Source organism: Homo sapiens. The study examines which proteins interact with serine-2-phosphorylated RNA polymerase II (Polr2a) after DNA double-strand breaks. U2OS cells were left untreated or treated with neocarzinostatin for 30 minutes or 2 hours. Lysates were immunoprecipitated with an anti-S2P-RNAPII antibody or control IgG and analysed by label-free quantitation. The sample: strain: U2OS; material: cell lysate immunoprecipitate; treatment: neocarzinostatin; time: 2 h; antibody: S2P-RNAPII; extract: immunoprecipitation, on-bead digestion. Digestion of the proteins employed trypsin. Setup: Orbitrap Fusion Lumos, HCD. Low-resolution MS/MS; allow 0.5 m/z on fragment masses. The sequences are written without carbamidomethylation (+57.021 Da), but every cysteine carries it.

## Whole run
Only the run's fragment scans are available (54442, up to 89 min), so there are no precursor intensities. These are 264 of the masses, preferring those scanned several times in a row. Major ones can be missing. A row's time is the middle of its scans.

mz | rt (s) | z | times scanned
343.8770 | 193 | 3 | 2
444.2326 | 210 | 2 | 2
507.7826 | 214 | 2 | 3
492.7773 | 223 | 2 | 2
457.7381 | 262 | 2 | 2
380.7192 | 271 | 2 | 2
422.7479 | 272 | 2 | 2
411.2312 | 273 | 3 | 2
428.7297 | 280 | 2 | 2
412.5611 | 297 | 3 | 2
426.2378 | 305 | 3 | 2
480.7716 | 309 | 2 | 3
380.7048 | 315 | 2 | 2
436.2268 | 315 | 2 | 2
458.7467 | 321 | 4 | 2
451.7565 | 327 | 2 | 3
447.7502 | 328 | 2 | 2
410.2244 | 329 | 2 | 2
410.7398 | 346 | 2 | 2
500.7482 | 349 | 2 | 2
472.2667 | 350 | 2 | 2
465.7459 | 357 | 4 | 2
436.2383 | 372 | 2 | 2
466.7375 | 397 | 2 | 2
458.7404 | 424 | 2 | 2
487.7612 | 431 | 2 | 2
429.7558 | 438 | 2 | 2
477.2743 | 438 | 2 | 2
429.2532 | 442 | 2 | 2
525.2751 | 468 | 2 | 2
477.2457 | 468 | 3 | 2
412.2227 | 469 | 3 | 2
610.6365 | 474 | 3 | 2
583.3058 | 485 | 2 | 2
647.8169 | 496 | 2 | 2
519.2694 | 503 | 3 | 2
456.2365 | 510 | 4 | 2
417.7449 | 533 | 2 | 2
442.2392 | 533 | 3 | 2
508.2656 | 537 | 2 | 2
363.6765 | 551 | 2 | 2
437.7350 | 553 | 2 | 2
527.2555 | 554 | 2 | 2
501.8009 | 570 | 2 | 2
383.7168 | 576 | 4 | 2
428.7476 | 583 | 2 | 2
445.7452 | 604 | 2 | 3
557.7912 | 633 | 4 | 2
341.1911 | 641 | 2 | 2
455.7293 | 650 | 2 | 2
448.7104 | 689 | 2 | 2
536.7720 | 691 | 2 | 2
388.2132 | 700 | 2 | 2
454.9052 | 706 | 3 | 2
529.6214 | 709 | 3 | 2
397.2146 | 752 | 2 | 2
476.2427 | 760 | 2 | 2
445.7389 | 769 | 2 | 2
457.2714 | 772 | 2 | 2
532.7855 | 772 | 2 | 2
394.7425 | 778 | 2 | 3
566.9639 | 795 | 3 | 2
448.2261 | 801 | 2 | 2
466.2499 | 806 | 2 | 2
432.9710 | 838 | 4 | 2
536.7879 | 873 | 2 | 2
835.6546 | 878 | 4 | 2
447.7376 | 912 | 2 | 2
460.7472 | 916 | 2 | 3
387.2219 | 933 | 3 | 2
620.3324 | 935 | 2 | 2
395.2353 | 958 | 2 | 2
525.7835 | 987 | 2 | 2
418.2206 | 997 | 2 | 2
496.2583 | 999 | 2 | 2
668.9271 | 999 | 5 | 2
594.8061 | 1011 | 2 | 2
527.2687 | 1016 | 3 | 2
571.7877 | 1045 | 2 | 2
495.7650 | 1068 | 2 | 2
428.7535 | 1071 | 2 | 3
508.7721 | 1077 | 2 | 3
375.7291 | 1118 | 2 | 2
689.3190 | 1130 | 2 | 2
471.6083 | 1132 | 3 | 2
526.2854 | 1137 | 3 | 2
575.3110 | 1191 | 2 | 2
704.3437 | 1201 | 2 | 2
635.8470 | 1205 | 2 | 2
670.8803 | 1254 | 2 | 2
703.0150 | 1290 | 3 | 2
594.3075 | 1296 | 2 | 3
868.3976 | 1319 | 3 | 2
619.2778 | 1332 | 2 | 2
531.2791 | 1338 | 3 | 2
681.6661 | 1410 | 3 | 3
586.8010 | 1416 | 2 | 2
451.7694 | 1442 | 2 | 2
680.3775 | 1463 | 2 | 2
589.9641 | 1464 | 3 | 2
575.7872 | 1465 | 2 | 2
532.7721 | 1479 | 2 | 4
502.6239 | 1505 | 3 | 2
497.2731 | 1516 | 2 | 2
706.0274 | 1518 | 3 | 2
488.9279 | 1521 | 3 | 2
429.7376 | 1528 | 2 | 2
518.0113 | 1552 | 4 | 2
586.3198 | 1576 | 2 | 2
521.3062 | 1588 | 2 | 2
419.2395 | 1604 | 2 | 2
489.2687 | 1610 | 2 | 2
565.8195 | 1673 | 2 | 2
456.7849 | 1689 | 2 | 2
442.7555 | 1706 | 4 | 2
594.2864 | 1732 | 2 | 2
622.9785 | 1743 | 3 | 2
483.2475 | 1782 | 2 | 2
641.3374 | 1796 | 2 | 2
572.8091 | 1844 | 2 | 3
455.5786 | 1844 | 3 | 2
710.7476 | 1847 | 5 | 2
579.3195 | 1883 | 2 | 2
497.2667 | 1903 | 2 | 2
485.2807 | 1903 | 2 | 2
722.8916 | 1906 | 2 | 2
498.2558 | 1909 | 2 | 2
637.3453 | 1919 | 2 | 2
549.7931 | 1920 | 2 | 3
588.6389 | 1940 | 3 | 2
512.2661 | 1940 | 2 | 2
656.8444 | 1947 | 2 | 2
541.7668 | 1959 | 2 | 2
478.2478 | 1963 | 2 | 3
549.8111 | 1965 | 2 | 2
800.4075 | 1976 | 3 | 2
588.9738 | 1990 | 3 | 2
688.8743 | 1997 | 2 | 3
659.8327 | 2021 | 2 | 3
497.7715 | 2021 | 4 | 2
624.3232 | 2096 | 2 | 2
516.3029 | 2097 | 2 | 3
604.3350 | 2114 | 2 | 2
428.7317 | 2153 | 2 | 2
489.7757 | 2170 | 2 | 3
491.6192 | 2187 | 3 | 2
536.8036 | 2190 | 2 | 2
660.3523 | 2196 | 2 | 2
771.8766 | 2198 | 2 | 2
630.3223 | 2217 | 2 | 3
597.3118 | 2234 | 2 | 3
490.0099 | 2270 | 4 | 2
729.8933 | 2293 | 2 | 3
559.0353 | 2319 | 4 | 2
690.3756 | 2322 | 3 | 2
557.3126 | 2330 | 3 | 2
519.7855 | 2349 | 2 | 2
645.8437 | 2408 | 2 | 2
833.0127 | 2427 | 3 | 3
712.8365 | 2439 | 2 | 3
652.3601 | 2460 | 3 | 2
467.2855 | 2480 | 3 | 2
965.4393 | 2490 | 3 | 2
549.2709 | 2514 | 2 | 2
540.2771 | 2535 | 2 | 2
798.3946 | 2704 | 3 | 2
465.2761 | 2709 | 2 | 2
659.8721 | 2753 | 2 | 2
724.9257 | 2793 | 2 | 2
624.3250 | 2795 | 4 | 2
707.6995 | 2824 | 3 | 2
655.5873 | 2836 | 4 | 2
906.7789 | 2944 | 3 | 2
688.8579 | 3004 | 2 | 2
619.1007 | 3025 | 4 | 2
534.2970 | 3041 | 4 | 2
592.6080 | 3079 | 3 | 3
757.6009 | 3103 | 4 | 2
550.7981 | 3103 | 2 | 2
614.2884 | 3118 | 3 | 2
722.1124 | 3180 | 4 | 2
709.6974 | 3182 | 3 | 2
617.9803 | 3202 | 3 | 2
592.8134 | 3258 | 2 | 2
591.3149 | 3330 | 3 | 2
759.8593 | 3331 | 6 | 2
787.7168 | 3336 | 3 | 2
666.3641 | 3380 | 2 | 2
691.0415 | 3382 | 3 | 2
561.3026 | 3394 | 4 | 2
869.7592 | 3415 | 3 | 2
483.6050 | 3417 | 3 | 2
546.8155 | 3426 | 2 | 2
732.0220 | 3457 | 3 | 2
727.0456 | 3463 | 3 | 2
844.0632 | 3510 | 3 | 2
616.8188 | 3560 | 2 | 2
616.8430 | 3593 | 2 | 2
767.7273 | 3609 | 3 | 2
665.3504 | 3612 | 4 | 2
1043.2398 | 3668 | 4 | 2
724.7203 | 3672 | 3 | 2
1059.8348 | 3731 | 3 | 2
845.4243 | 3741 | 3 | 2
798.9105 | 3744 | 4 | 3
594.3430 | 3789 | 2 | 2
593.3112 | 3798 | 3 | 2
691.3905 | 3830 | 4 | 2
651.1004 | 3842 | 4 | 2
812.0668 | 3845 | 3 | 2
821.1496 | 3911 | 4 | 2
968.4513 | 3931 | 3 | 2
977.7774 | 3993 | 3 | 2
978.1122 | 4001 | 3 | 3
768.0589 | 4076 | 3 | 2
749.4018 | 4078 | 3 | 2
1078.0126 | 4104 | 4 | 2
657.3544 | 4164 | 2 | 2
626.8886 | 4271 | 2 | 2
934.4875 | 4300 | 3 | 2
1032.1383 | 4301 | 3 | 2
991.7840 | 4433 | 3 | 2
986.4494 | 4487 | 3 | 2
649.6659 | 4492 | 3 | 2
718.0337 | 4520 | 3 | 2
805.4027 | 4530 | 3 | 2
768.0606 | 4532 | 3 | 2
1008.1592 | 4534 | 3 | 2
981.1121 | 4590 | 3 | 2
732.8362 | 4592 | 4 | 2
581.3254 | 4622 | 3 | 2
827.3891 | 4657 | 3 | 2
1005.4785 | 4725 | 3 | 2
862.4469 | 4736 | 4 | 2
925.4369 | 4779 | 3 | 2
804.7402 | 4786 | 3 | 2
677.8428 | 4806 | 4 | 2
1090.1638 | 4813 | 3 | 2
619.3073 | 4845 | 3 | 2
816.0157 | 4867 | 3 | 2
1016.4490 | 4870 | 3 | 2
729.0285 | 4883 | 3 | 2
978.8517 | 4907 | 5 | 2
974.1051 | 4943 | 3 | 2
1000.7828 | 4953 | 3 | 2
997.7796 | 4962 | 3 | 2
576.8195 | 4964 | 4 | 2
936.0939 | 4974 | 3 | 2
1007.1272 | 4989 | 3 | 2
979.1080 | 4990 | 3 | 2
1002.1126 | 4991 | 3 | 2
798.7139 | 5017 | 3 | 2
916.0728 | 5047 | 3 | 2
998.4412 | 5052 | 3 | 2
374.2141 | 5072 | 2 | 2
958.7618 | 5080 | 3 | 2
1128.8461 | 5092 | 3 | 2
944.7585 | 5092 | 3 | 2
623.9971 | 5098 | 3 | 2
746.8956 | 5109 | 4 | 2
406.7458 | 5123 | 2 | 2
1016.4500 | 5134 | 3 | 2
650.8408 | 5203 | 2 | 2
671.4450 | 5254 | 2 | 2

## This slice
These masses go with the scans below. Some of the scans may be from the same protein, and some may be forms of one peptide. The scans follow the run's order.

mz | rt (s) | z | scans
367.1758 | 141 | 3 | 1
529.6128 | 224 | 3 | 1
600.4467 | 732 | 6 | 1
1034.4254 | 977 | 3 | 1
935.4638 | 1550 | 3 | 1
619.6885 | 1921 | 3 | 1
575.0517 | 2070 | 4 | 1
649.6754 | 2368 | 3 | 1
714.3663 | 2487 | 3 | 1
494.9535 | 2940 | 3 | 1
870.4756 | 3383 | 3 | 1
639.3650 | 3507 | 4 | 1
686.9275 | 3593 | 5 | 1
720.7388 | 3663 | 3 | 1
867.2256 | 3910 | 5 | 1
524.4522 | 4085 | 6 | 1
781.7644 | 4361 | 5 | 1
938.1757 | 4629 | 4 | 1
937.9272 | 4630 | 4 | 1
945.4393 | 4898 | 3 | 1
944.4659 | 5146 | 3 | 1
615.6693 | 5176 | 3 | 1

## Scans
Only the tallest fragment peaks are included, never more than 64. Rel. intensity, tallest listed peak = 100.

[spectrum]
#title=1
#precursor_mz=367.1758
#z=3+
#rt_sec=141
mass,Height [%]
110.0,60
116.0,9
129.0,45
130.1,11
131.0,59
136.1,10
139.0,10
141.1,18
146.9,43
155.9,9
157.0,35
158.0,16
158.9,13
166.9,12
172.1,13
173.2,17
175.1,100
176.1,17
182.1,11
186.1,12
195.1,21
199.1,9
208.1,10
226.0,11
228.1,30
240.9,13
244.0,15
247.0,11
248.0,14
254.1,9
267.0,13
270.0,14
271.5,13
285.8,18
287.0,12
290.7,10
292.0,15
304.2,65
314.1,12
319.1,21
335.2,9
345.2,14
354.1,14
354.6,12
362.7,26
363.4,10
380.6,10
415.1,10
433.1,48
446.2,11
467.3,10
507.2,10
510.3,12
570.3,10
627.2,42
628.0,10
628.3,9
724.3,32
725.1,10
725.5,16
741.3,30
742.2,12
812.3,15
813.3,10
Peak annotations: y1+ +R at 175.1 | y2+ +E at 304.2 | y3+ +E at 433.1 | y4+ +H at 570.3 | y4++ at 285.8 | y5+ +G at 627.2 | y5++ at 314.1 | y6+ +N at 741.3 | y7+ +A at 812.3 | y1-H2O+ at 157.0 | y3-H2O+ at 415.1 | immonium H at 110.0 | y6+ iso1 at 742.2 | y7+ iso1 at 813.3
Interpretation: LSSANGHEER
Estimated confidence: 99%
Runners-up: none
Protein: RNA-binding protein 39 (RBM39, Q14498)

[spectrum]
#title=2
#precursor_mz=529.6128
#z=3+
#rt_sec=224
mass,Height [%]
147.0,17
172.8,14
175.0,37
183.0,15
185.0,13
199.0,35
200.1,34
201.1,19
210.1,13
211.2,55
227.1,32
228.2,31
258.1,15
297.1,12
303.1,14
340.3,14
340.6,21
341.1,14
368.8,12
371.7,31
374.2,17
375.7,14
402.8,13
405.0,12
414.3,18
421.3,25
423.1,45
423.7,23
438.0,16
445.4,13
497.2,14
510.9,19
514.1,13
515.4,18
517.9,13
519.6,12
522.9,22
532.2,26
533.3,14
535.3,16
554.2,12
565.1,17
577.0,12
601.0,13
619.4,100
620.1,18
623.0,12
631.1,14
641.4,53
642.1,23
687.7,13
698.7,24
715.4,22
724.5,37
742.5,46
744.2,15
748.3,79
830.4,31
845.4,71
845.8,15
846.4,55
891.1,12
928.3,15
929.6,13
Peak annotations: y1+ +R at 175.0 | y2+ +Q at 303.1 | y3+ +A at 374.2 | y5+ +SA at 532.2 | y6+ +S at 619.4 | y7+ +E at 748.3 | y8+ +P at 845.4 | y8++ at 423.1 | b6+ at 641.4 | b7+ +T at 742.5 | b7++ at 371.7 | b2-H2O+ at 210.1 | a3+ at 297.1
Interpretation: ARPSTKTPESSAAQR
Estimated confidence: 99%
Runners-up: none
Protein: Isoform 3 of Ligand-dependent corepressor (LCOR, Q96JN0-3)

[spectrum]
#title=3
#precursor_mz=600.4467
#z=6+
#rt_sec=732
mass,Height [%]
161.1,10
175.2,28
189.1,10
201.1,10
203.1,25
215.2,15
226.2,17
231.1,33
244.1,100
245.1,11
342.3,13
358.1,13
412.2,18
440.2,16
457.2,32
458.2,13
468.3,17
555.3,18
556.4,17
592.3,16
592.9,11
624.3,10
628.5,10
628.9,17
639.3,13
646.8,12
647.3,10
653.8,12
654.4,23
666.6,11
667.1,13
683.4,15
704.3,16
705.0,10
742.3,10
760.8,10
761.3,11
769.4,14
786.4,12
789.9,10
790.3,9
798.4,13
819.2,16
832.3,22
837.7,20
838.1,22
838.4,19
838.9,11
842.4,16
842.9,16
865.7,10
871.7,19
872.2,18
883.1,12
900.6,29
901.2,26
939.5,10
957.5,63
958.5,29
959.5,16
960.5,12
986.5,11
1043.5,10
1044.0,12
Peak annotations: y1+ +R at 175.2 | y4+ +HKD at 555.3 | y5+ +K at 683.4 | y6+ +D at 798.4 | y17++ at 1043.5 | b5+ at 457.2 | b8+ +VTE at 786.4 | b10+ +LS at 986.5 | b20++ at 957.5 | b5-NH3+ at 440.2 | b5+ iso1 at 458.2
Interpretation: VGGNEVTELSTGSSGHDSSLFEDKNDHDKHKDR
Estimated confidence: 99%
Runners-up: none
Protein: Bromodomain-containing protein 7 (BRD7, Q9NPI1)

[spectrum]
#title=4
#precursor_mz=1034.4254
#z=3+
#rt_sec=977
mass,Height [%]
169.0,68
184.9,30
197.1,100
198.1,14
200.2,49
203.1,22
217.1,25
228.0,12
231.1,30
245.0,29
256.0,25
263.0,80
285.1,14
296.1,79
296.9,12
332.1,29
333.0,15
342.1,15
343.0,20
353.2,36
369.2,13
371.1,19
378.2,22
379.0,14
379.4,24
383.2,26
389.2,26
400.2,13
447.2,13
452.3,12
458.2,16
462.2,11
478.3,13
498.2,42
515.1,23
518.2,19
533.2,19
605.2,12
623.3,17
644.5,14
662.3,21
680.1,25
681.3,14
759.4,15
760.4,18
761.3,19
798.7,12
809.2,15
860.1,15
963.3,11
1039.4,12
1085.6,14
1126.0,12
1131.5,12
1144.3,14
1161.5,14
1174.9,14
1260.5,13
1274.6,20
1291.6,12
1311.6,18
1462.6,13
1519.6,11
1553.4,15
Peak annotations: y2+ +DE at 263.0 | y3+ +D at 378.2 | y6+ +SGT at 623.3 | y7+ +G at 680.1 | y8+ +E at 809.2 | y14+ at 1553.4 | b2+ +AK at 200.2 | b11+ at 1161.5 | b18++ at 1039.4 | b24++ at 1311.6 | y2-H2O+ at 245.0 | y5-H2O+ at 518.2 | y6-H2O+ at 605.2 | y7-H2O+ at 662.3 | y12-H2O+ at 1291.6 | b5-NH3+ at 478.3 | y7+ iso1 at 681.3
Interpretation: AKPVVSDFDSDEEQDEREQSEGSGTDDE at M+1
Estimated confidence: 90%
Runners-up: none
Protein: SWI/SNF-related matrix-associated actin-dependent regulator of chromatin subfamily A member 2 (SMARCA2, P51531)

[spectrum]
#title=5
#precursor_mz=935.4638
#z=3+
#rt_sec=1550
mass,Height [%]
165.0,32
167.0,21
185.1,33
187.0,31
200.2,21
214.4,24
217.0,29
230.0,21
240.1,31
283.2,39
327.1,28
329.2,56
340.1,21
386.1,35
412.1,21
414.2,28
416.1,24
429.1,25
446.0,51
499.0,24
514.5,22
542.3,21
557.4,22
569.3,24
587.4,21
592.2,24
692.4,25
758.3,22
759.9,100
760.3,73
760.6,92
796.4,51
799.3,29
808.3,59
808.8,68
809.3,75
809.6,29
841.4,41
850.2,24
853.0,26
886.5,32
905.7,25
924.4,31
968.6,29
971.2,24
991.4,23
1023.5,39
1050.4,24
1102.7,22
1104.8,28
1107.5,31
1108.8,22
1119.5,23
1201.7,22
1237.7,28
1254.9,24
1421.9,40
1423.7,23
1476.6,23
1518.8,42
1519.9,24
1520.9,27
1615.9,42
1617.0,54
Peak annotations: y3+ +PGR at 329.2 | y8+ at 796.4 | y9+ +Q at 924.4 | y10+ +V at 1023.5 | y12+ +TL at 1237.7 | y14+ +PS at 1421.9 | y15+ +P at 1518.8 | y15++ at 759.9 | y16+ +P at 1615.9 | y16++ at 808.8 | b2+ +TD at 217.0 | b5+ +GGD at 446.0 | b15++ at 692.4 | y11-NH3+ at 1119.5 | y20-H2O++ at 971.2 | b5-NH3+ at 429.1 | y15+ iso1 at 1519.9
Interpretation: TDGGDALSEQSGAPPPSTLVQGPQGKPGR
Estimated confidence: 90%
Runners-up: none
Protein: C1q-related factor (C1QL1, O75973)

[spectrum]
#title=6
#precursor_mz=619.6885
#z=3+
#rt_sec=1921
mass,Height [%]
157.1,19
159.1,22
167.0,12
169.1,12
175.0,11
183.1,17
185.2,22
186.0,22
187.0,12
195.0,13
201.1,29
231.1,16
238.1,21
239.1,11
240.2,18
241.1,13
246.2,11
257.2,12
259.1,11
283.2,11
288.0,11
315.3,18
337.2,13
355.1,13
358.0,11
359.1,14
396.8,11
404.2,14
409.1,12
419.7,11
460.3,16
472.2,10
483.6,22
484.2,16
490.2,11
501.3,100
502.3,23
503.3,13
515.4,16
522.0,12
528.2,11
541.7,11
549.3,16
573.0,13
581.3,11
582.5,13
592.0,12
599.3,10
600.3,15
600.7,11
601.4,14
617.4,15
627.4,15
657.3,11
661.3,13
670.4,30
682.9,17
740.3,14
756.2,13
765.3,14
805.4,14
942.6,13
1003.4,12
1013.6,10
Peak annotations: y2+ +VK at 246.2 | y4+ +AS at 404.2 | y5+ +P at 501.3 | b5+ at 617.4 | b10++ at 573.0 | y3-H2O+ at 315.3 | b4-NH3+ at 472.2 | b5-H2O+ at 599.3 | y6+ or b5-NH3+ at 600.3 | y5+ iso1 at 502.3
Interpretation: MKTQKLDADLLVPASVK
Estimated confidence: 90%
Runners-up: none
Protein: PH-interacting protein (PHIP, Q8WWQ0)

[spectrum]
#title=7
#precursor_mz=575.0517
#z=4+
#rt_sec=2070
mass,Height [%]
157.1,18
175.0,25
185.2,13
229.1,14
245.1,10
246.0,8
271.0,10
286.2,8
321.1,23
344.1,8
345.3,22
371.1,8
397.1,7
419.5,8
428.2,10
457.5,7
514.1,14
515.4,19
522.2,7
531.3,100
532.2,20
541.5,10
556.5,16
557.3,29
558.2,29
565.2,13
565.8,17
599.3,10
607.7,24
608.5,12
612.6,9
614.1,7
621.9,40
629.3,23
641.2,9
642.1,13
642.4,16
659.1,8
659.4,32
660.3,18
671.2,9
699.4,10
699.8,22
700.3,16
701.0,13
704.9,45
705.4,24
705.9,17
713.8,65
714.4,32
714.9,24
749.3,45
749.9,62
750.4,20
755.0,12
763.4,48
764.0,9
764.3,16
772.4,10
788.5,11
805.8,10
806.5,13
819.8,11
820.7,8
Peak annotations: y1+ +R at 175.0 | y3+ +VA at 345.3 | y5+ +GE at 531.3 | y6+ +Q at 659.4 | y7+ +L at 772.4 | b5+ at 629.3 | b10++ at 621.9 | b12++ +PS at 713.8 | b13++ +V at 763.4 | y6-NH3+ at 642.4 | b12-H2O++ at 704.9 | y5+ iso1 at 532.2
Interpretation: RLEDDERQSIPSVLQGEVAR
Estimated confidence: 99%
Runners-up: none
Protein: Mediator of RNA polymerase II transcription subunit 15 (MED15, Q96RN5)

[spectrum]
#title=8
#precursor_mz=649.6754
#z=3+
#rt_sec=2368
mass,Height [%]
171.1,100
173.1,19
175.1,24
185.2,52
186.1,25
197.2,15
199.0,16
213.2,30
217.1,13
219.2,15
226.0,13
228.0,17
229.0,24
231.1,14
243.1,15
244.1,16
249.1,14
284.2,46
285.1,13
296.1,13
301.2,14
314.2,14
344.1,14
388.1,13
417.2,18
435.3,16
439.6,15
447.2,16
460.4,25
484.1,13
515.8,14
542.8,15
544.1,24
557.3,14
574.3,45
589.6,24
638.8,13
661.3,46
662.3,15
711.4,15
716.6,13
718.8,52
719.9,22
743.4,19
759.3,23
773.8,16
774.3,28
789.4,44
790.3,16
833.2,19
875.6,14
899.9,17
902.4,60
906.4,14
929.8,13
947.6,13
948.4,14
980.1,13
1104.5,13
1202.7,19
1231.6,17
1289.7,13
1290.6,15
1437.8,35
Peak annotations: y1+ +R at 175.1 | y5+ at 574.3 | y6+ +S at 661.3 | y7+ +Q at 789.4 | y8+ +L at 902.4 | y9++ +K at 515.8 | y11+ +N[Deamidated]G at 1202.7 | y12+ +S at 1289.7 | y13++ +F at 718.8 | b2+ +AV at 171.1 | b3+ +L at 284.2 | y5-NH3+ at 557.3 | y6+ iso1 at 662.3 | y7+ iso1 at 790.3
Interpretation: AVLVQFSN[Deamidated]GKLQSPGNMR
Estimated confidence: 98%
Runners-up: none
Protein: DNA-directed RNA polymerase I subunit RPA49 (POLR1E, Q9GZS1)

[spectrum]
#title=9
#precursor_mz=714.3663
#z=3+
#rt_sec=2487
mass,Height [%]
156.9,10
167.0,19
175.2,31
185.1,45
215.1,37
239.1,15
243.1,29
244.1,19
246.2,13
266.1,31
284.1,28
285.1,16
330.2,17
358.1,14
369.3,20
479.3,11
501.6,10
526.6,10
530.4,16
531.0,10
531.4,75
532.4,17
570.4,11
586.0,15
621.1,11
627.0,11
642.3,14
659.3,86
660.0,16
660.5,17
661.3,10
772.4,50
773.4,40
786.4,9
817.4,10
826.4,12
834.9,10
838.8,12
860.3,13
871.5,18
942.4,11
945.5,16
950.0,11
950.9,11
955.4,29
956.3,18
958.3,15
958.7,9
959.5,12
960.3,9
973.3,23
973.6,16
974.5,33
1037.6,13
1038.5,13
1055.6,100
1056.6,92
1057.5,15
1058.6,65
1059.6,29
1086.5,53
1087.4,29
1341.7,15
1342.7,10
Relative to scan 7, the neutral mass is about 156.10 Da lighter. Shared peaks include that scan's y1+, y5+, y6+ and y7+.
Peak annotations: y1+ +R at 175.2 | y2+ +A at 246.2 | y5+ +GEV at 531.4 | y5++ at 266.1 | y6+ +Q at 659.3 | y7+ +L at 772.4 | y8+ +V at 871.5 | y10+ +PS at 1055.6 | y17++ at 950.0 | b2+ +LE at 243.1 | b3+ +D at 358.1 | b8+ at 973.3 | b9+ +I at 1086.5 | y6-NH3+ at 642.3 | y10-H2O+ at 1037.6 | y10-NH3+ at 1038.5 | b8-H2O+ at 955.4 | b11-H2O++ at 627.0 | a2+ at 215.1 | a3+ or y6++ at 330.2 | y15++ or b15++ at 834.9 | y5+ iso1 at 532.4 | b8-H2O+ iso1 at 956.3 | b9+ iso1 at 1087.4
Interpretation: LEDDERQSIPSVLQGEVAR
Estimated confidence: 99%
Runners-up: none
Protein: Mediator of RNA polymerase II transcription subunit 15 (MED15, Q96RN5)

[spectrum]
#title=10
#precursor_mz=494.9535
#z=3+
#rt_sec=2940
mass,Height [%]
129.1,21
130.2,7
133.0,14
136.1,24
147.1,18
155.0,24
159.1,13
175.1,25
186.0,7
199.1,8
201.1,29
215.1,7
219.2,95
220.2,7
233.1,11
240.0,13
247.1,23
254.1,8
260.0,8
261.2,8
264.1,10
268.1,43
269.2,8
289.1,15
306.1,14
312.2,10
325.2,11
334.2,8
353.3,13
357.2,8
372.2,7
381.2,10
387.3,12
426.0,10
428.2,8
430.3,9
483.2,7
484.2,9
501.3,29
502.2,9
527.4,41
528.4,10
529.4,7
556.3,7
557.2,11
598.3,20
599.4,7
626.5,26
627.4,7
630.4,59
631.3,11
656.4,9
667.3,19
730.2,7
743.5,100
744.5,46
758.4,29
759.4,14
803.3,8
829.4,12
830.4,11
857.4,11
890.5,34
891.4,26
Peak annotations: y1+ +K at 147.1 | y4+ +GII at 430.3 | y5+ +P at 527.4 | y5++ at 264.1 | y6+ +V at 626.5 | b4+ at 484.2 | b5+ +N at 598.3 | b6+ +C at 758.4 | b7+ +V at 857.4 | b10++ +VPG at 556.3 | y1-H2O+ at 129.1 | a2+ at 201.1 | a3+ at 357.2 | y5+ iso1 at 528.4 | b5+ iso1 at 599.4 | y6+ iso1 at 627.4 | b6+ iso1 at 759.4
Interpretation: DIRVNCVVPGIIK
Estimated confidence: 99%
Runners-up: none
Protein: Dehydrogenase/reductase SDR family member 2, mitochondrial (DHRS2, Q13268)

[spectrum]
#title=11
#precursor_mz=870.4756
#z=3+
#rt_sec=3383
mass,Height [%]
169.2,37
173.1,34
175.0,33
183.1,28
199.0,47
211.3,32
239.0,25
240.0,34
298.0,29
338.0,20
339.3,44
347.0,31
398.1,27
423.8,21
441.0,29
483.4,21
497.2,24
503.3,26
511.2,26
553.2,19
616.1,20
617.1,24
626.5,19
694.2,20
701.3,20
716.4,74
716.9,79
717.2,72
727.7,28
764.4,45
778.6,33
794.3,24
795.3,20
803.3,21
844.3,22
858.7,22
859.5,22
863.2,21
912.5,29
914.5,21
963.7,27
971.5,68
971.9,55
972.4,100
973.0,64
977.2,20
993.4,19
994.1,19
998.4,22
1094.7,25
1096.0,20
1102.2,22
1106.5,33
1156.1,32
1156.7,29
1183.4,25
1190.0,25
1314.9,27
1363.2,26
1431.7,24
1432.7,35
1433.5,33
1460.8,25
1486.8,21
Peak annotations: y1+ +R at 175.0 | y2+ +Y at 338.0 | y7+ at 993.4 | y7++ at 497.2 | y8+ +I at 1106.5 | y11+ +PVE at 1431.7 | y11++ at 716.4 | y16++ at 971.5 | y19++ +IQK at 1156.1 | b3+ +ISP at 298.0 | b7+ at 764.4 | b2-H2O+ at 183.1 | a2+ at 173.1 | a5+ at 511.2
Interpretation: ISPIQKPQGLDPVEILQEREYR at M+1
Estimated confidence: 90%
Runners-up: none
Protein: SWI/SNF-related matrix-associated actin-dependent regulator of chromatin subfamily A member 2 (SMARCA2, P51531)

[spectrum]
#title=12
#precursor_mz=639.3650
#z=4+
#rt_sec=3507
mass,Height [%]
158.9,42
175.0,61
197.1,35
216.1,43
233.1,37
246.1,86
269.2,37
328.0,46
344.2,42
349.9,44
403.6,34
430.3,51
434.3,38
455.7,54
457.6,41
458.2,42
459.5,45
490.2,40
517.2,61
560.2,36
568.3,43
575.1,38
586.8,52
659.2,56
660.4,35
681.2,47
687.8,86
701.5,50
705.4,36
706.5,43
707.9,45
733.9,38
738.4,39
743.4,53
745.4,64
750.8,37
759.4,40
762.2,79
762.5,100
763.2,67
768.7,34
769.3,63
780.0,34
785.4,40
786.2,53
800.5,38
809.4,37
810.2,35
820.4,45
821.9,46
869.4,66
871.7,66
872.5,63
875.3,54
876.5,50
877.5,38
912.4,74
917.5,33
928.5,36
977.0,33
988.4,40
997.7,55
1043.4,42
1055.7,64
Peak annotations: y1+ +R at 175.0 | y2+ +A at 246.1 | y4+ +AL at 430.3 | y7+ +LKE at 800.5 | y8+ +A at 871.7 | y10+ +AL at 1055.7 | y15++ at 820.4 | b3+ +QAQ at 328.0 | b13++ at 750.8 | b14++ or y21+++ at 786.2
Interpretation: QAQMSKELVELNKALALKEALAR
Estimated confidence: 99%
Runners-up: none
Protein: Chromosome-associated kinesin KIF4A (KIF4A, O95239)

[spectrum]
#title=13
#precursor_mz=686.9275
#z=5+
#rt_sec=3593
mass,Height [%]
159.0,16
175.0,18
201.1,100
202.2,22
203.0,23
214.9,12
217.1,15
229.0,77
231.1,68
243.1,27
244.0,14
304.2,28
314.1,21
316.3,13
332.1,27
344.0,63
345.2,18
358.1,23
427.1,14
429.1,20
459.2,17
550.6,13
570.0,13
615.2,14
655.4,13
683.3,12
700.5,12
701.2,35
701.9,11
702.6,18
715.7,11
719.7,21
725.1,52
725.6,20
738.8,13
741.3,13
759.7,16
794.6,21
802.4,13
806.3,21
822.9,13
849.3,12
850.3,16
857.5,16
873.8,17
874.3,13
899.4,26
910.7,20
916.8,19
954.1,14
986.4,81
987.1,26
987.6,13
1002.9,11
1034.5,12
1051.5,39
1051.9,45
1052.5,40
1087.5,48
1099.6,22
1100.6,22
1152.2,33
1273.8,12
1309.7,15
Against scan 1, this peptide measures about 2331.10 Da heavier. Recurring here: scan 1's y2+, y5++ and y6+.
Peak annotations: y2+ +ER at 304.2 | y3++ +E at 217.1 | y5++ +GH at 314.1 | y6+ +N at 741.3 | y8+ +SA at 899.4 | y9+ +S at 986.4 | y10+ +L at 1099.6 | y15++ at 857.5 | y17++ +YK at 1002.9 | y18++ +P at 1051.9 | y19++ +A at 1087.5 | y19+++ at 725.1 | y22++ +MLE at 1273.8 | b2+ +[Acetyl]-AD at 229.0 | b3+ +D at 344.0 | a2+ at 201.1 | p-H2O^5 at 683.3
Interpretation: [Acetyl]-ADDIDIEAMLEAPYKKDENKLSSANGHEER
Estimated confidence: 95%
Runners-up: none
Protein: RNA-binding protein 39 (RBM39, Q14498)

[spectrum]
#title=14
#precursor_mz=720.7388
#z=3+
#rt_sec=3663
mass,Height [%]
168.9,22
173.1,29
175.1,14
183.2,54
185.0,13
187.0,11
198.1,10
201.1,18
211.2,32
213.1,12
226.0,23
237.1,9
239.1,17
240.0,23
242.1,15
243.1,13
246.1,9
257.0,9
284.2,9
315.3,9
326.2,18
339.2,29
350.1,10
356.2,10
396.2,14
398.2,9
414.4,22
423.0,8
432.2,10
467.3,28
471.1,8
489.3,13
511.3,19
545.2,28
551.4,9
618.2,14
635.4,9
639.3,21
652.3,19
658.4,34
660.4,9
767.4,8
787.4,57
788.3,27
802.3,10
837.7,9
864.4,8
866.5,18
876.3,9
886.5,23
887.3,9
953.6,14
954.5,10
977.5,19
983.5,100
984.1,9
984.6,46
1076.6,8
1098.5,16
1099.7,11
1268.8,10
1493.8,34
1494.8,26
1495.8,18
Peak annotations: y1+ +R at 175.1 | y3+ +QE at 432.2 | y4+ +L at 545.2 | y5+ +I at 658.4 | y6+ +E at 787.4 | y7+ +V at 886.5 | y8+ +P at 983.5 | y9+ +D at 1098.5 | y11+ +GL at 1268.8 | y13+ +PQ at 1493.8 | b2+ +IS at 201.1 | y15-H2O++ at 866.5 | a2+ at 173.1 | a5+ at 511.3 | y6+ iso1 at 788.3 | y7+ iso1 at 887.3 | y9+ iso1 at 1099.7 | y13+ iso1 at 1494.8
Interpretation: ISPIQKPQGLDPVEILQER
Estimated confidence: 99%
Runners-up: none
Protein: SWI/SNF-related matrix-associated actin-dependent regulator of chromatin subfamily A member 2 (SMARCA2, P51531)

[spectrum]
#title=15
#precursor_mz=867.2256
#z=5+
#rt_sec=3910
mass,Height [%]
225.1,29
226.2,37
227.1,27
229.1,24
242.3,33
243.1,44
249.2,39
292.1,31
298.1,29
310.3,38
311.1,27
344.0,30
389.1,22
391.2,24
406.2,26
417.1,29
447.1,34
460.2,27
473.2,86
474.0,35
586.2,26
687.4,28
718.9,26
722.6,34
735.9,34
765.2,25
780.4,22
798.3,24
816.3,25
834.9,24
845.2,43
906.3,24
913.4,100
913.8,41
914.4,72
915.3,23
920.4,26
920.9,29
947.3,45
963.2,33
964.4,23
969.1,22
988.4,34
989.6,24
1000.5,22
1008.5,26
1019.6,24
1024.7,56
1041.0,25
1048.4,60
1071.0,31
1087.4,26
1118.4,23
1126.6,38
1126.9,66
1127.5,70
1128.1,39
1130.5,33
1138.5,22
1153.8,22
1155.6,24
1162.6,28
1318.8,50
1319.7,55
Peak annotations: y2+ +YK at 310.3 | y3+ +Y at 473.2 | y4+ +I at 586.2 | y5+ +T at 687.4 | y6+ +E at 816.3 | y7+ +P at 913.4 | y9+ +NK at 1155.6 | y10+ +Y at 1318.8 | y17++ at 1071.0 | y18++ +L at 1127.5 | y24+++ at 1000.5 | b2+ +IK at 242.3 | b19++ at 1162.6 | y9-NH3+ at 1138.5 | b2-NH3+ at 225.1 | b19-H2O++ at 1153.8
Interpretation: IKNNDYQSIEELKDNFKLMCTNAMIYNKPETIYYK
Estimated confidence: 90%
Runners-up: none
Protein: Bromodomain-containing protein 7 (BRD7, Q9NPI1)

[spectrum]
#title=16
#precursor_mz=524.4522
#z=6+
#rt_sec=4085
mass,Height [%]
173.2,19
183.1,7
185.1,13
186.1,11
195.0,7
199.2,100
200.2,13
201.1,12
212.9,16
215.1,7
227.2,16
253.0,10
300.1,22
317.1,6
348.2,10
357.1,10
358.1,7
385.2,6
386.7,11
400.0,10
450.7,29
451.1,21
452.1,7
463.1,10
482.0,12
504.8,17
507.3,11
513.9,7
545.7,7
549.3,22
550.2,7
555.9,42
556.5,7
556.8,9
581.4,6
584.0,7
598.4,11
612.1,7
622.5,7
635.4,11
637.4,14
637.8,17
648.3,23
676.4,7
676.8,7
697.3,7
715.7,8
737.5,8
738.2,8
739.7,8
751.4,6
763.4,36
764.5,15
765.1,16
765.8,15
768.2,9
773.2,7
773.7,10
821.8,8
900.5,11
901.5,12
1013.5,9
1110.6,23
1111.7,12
Peak annotations: y4+ at 549.3 | y5+ +V at 648.3 | y6+ +D at 763.4 | y7+ +H at 900.5 | y7++ at 450.7 | y8+ +L at 1013.5 | y8++ at 507.3 | y9+ +P at 1110.6 | y9++ at 555.9 | y10++ +Y at 637.4 | y12++ +SI at 737.5 | b2+ +LI at 227.2 | y3-NH3+ at 385.2 | a2+ at 199.2 | y4+ iso1 at 550.2 | y6+ iso1 at 764.5 | y9+ iso1 at 1111.7
Interpretation: LIPDSIGKDIEKACQSIYPLHDVFVRK
Estimated confidence: 99%
Runners-up: none
Protein: Small ribosomal subunit protein eS1 (RPS3A, P61247)

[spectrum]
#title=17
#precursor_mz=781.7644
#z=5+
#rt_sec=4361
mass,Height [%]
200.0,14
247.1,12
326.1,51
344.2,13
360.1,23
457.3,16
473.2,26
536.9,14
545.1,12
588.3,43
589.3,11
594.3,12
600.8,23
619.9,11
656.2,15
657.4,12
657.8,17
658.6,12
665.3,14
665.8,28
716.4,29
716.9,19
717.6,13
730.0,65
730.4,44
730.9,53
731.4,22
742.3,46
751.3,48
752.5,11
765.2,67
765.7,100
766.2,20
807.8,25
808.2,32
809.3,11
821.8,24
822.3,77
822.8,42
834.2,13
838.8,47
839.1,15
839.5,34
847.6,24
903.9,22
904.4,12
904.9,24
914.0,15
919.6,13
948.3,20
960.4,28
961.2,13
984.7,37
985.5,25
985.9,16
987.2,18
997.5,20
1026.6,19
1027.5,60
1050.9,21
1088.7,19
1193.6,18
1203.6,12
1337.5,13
Peak annotations: y3+ +GQR at 360.1 | y4+ +L at 473.2 | y5+ +D at 588.3 | y6+ +K at 716.4 | y8+ +LM at 960.4 | y9++ +Q at 545.1 | y15++ at 903.9 | b3++ +RIE at 200.0 | b9++ at 600.8 | b10++ +E at 665.3 | b11++ +E at 730.0 | b12++ +A at 765.7 | b13++ +L at 822.3 | b16++ +PLD at 984.7 | y5+ iso1 at 589.3 | y8+ iso1 at 961.2
Interpretation: RIEREEEEEEEALPLDMMDEDDLQLMKDLGQR
Estimated confidence: 99%
Runners-up: none
Protein: Nucleolar complex protein 3 homolog (NOC3L, Q8WTT2)

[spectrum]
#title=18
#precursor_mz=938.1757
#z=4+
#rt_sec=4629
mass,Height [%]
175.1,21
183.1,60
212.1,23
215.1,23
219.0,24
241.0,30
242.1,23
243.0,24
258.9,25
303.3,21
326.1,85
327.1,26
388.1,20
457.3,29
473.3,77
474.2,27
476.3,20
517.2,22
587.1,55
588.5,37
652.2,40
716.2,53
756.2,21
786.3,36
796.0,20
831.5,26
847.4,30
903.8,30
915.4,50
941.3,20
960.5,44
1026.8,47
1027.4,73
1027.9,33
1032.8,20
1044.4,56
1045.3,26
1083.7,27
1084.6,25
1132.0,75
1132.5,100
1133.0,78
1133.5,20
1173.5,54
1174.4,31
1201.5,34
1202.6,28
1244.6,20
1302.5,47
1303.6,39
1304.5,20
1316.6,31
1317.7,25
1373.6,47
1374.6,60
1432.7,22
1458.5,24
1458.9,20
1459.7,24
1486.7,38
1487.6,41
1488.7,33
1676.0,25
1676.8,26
Peak annotations: y1+ +R at 175.1 | y2+ +Q at 303.3 | y4+ +LG at 473.3 | y5+ +D at 588.5 | y6+ +K at 716.2 | y7+ +M at 847.4 | y8+ +L at 960.5 | y10+ +LQ at 1201.5 | y11+ +D at 1316.6 | y15++ at 903.8 | y17++ +DM at 1026.8 | y18++ +L at 1083.7 | y19++ +P at 1132.5 | b2+ +IE at 243.0 | b6+ at 786.3 | b7+ +E at 915.4 | b8+ +E at 1044.4 | b9+ +E at 1173.5 | b9++ at 587.1 | b10+ +E at 1302.5 | b10++ at 652.2 | b11+ +A at 1373.6 | b12+ +L at 1486.7 | a2+ at 215.1 | y28++ or y14+ at 1676.0 | y4+ iso1 at 474.2 | b8+ iso1 at 1045.3 | b9+ iso1 at 1174.4 | y10+ iso1 at 1202.6 | b10+ iso1 at 1303.6 | y11+ iso1 at 1317.7 | b12+ iso1 at 1487.6
Interpretation: IEREEEEEEEALPLDMMDEDDLQLMKDLGQR at M+1
Estimated confidence: 80%
Runners-up: IEREEEEEEEALPLDMMDEDDLQ[Deamidated]LMKDLGQR (10%)
Deamidation and a 13C precursor both add about 1 Da.
Protein: Nucleolar complex protein 3 homolog (NOC3L, Q8WTT2)

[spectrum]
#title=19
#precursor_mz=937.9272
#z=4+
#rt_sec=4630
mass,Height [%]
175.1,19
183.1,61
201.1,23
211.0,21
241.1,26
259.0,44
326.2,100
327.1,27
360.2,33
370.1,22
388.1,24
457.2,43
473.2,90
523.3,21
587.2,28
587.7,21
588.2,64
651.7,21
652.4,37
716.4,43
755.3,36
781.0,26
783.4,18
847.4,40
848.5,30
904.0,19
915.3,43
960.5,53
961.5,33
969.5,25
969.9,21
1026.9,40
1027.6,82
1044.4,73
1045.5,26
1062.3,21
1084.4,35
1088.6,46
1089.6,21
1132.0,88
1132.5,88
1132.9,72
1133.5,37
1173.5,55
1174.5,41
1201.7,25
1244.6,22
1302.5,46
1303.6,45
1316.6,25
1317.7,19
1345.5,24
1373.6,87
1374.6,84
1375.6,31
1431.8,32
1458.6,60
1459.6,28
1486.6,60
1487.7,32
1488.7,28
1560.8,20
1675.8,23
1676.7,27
Relative to scan 17, the neutral mass is about 156.11 Da lighter. The peaks in common include that scan's y3+, y4+, y5+, y6+, y8+ and y15++. Moved by the same mass, divided by the ion's charge: that scan's b10++ to 587.2 (b9++ here), b11++ to 651.7 (b10++ here).
Peak annotations: y1+ +R at 175.1 | y3+ +GQ at 360.2 | y4+ +L at 473.2 | y5+ +D at 588.2 | y6+ +K at 716.4 | y7+ +M at 847.4 | y8+ +L at 960.5 | y9+ +Q at 1088.6 | y10+ +L at 1201.7 | y11+ +D at 1316.6 | y12+ +D at 1431.8 | y13+ +E at 1560.8 | y13++ at 781.0 | y14+ +D at 1675.8 | y15++ +M at 904.0 | y16++ +M at 969.5 | y17++ +D at 1026.9 | y19++ +PL at 1132.5 | y19+++ at 755.3 | b7+ at 915.3 | b8+ +E at 1044.4 | b9+ +E at 1173.5 | b9++ at 587.2 | b10+ +E at 1302.5 | b10++ at 651.7 | b11+ +A at 1373.6 | b12+ +L at 1486.6 | b13-H2O++ at 783.4 | a11+ at 1345.5 | y8+ iso1 at 961.5 | b8+ iso1 at 1045.5 | y9+ iso1 at 1089.6 | b9+ iso1 at 1174.5 | b10+ iso1 at 1303.6 | y11+ iso1 at 1317.7 | b11+ iso1 at 1374.6 | b12+ iso1 at 1487.7 | y14+ iso1 at 1676.7
Interpretation: IEREEEEEEEALPLDMMDEDDLQLMKDLGQR
Estimated confidence: 99%
Runners-up: none
Protein: Nucleolar complex protein 3 homolog (NOC3L, Q8WTT2)

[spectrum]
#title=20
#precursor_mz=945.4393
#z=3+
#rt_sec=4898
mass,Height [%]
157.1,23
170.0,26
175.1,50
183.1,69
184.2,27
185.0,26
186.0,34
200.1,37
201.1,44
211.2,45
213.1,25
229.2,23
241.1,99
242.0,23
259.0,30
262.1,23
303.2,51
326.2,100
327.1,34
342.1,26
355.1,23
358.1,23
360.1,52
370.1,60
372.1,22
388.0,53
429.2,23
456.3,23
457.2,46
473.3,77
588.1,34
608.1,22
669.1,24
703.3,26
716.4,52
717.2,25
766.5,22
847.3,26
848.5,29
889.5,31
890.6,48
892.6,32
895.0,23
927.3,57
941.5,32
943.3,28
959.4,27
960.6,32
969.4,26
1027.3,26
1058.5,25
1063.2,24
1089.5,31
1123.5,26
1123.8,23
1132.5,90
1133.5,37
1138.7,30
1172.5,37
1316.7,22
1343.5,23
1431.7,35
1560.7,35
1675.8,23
Against scan 19, this peptide measures about 914.38 Da lighter. The peaks in common include scan 19's y8+, y11+, y12+, y13+, y14+, y16++, y17++ and y19++. Moved by the same mass: that scan's b9+ to 259.0 (b2+ here), b10+ to 388.0 (b3+ here).
Peak annotations: y1+ +R at 175.1 | y2+ +Q at 303.2 | y4+ +LG at 473.3 | y5+ +D at 588.1 | y6+ +K at 716.4 | y7+ +M at 847.3 | y8+ +L at 960.6 | y11+ +DLQ at 1316.7 | y12+ +D at 1431.7 | y13+ +E at 1560.7 | y14+ +D at 1675.8 | y16++ +MM at 969.4 | y17++ +D at 1027.3 | y19++ +PL at 1132.5 | b2+ +EE at 259.0 | b3+ +E at 388.0 | b19++ at 1123.8 | y1-H2O+ at 157.1 | y3-H2O+ at 342.1 | y4-NH3+ at 456.3 | y15-H2O++ at 895.0 | b2-H2O+ at 241.1 | b3-H2O+ at 370.1 | b20-H2O++ at 1172.5 | y3+ or a3+ at 360.1
Interpretation: EEEALPLDMMDEDDLQLMKDLGQR
Estimated confidence: 90%
Runners-up: none
Protein: Nucleolar complex protein 3 homolog (NOC3L, Q8WTT2)

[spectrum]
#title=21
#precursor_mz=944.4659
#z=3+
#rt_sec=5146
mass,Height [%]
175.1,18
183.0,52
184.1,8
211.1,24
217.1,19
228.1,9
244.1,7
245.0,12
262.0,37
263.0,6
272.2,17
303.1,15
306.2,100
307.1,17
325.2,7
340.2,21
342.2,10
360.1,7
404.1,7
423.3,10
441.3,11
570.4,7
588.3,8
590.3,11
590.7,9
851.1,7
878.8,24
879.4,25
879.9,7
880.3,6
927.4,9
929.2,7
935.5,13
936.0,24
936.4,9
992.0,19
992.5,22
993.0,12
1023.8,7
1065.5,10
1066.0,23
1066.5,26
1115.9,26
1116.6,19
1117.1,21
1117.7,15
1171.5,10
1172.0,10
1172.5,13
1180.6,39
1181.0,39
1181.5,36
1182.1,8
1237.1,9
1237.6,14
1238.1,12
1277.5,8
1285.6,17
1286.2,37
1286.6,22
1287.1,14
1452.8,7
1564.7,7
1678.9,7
Peak annotations: y1+ +R at 175.1 | y2+ +M at 306.2 | y3++ +D at 211.1 | y9++ at 590.3 | y12+ +ASD at 1452.8 | y15++ +GSC at 879.4 | y16++ +L at 935.5 | y17++ +L at 992.5 | y18++ +F at 1066.0 | y20++ +ET at 1180.6 | y21++ +I at 1237.6 | y22++ +P at 1285.6 | b2+ +FN at 262.0 | y3-NH3+ at 404.1 | y20-H2O++ at 1171.5 | b2-H2O+ at 244.1 | b2-NH3+ at 245.0 | b3-NH3+ at 342.2
Interpretation: FNPIETFLLGSCASDRNIVLYDMR
Estimated confidence: 99%
Runners-up: none
Protein: DDB1- and CUL4-associated factor 13 (DCAF13, Q9NV06)

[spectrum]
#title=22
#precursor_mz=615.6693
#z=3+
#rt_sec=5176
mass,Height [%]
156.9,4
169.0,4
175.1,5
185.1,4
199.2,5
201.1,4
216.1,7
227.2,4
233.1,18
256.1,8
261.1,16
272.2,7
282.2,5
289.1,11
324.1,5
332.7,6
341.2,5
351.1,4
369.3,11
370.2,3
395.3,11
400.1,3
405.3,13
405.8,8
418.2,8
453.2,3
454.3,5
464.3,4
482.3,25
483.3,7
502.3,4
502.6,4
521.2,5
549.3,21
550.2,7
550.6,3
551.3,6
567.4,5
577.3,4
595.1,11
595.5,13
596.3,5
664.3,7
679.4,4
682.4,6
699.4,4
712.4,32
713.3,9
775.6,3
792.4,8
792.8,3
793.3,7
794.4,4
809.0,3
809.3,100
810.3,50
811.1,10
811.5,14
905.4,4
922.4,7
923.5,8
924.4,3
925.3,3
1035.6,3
Peak annotations: y1+ +R at 175.1 | y2+ +N at 289.1 | y3+ +E at 418.2 | y4+ +M at 549.3 | y5+ +Y at 712.4 | y6+ +P at 809.3 | y6++ at 405.3 | y7+ +L at 922.4 | y8+ +L at 1035.6 | b2+ +SP at 185.1 | b3+ +A at 256.1 | b4+ +L at 369.3 | b5+ +L at 482.3 | b6+ +L at 595.5 | b9+ +SQL at 923.5 | y2-NH3+ at 272.2 | b5-H2O+ at 464.3 | b6-H2O+ at 577.3 | b8-H2O+ or y6-NH3+ at 792.4 | b4+ iso1 at 370.2 | b5+ iso1 at 483.3 | y4+ iso1 at 550.2 | b6+ iso1 at 596.3 | y5+ iso1 at 713.3 | y6+ iso1 at 810.3 | b9+ iso1 at 924.4
Interpretation: SPALLLSQLLPYMENR
Estimated confidence: 99%
Runners-up: none
Protein: Dehydrogenase/reductase SDR family member 2, mitochondrial (DHRS2, Q13268)

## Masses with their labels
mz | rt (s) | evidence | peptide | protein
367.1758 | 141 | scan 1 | LSSANGHEER | RBM39
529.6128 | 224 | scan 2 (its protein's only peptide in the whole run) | ARPSTKTPESSAAQR | LCOR (rests on one peptide)
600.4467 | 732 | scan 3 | VGGNEVTELSTGSSGHDSSLFEDKNDHDKHKDR | BRD7
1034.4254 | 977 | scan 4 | AKPVVSDFDSDEEQDEREQSEGSGTDDE at M+1 | SMARCA2
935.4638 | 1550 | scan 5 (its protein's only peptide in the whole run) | TDGGDALSEQSGAPPPSTLVQGPQGKPGR | C1QL1 (rests on one peptide)
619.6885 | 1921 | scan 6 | MKTQKLDADLLVPASVK | PHIP
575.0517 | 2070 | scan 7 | RLEDDERQSIPSVLQGEVAR | MED15
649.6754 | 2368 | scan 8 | AVLVQFSN[Deamidated]GKLQSPGNMR | POLR1E
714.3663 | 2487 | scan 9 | LEDDERQSIPSVLQGEVAR | MED15
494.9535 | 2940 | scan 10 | DIRVNCVVPGIIK | DHRS2
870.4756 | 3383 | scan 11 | ISPIQKPQGLDPVEILQEREYR at M+1 | SMARCA2
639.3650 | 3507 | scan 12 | QAQMSKELVELNKALALKEALAR | KIF4A
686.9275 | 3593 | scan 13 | [Acetyl]-ADDIDIEAMLEAPYKKDENKLSSANGHEER | RBM39
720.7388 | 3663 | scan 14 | ISPIQKPQGLDPVEILQER | SMARCA2
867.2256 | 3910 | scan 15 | IKNNDYQSIEELKDNFKLMCTNAMIYNKPETIYYK | BRD7
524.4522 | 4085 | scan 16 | LIPDSIGKDIEKACQSIYPLHDVFVRK | RPS3A
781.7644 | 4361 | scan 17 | RIEREEEEEEEALPLDMMDEDDLQLMKDLGQR | NOC3L
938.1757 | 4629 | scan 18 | IEREEEEEEEALPLDMMDEDDLQLMKDLGQR at M+1 (uncertain) | NOC3L
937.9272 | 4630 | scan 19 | IEREEEEEEEALPLDMMDEDDLQLMKDLGQR | NOC3L
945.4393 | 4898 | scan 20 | EEEALPLDMMDEDDLQLMKDLGQR | NOC3L
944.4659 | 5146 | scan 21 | FNPIETFLLGSCASDRNIVLYDMR | DCAF13
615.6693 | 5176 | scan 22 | SPALLLSQLLPYMENR | DHRS2

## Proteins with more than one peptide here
- Scans 1 and 13: 2 peptides of RNA-binding protein 39 (RBM39, Q14498). These scans cover residues 2-31 of its 530 residues.
- Scans 3 and 15: 2 peptides of Bromodomain-containing protein 7 (BRD7, Q9NPI1). These scans cover residues 29-61 and 185-219 of its 651 residues.
- Scans 4, 11 and 14: 3 peptides of SWI/SNF-related matrix-associated actin-dependent regulator of chromatin subfamily A member 2 (SMARCA2, P51531). These scans cover residues 328-349 and 1563-1590 of its 1590 residues.
- Scans 7 and 9: 2 peptides of Mediator of RNA polymerase II transcription subunit 15 (MED15, Q96RN5). These scans cover residues 665-684 of its 788 residues.
- Scans 10 and 22: 2 peptides of Dehydrogenase/reductase SDR family member 2, mitochondrial (DHRS2, Q13268). These scans cover residues 148-163 and 207-219 of its 280 residues.
- Scans 17, 18, 19 and 20: 3 peptides of Nucleolar complex protein 3 homolog (NOC3L, Q8WTT2). These scans cover residues 75-106 of its 800 residues.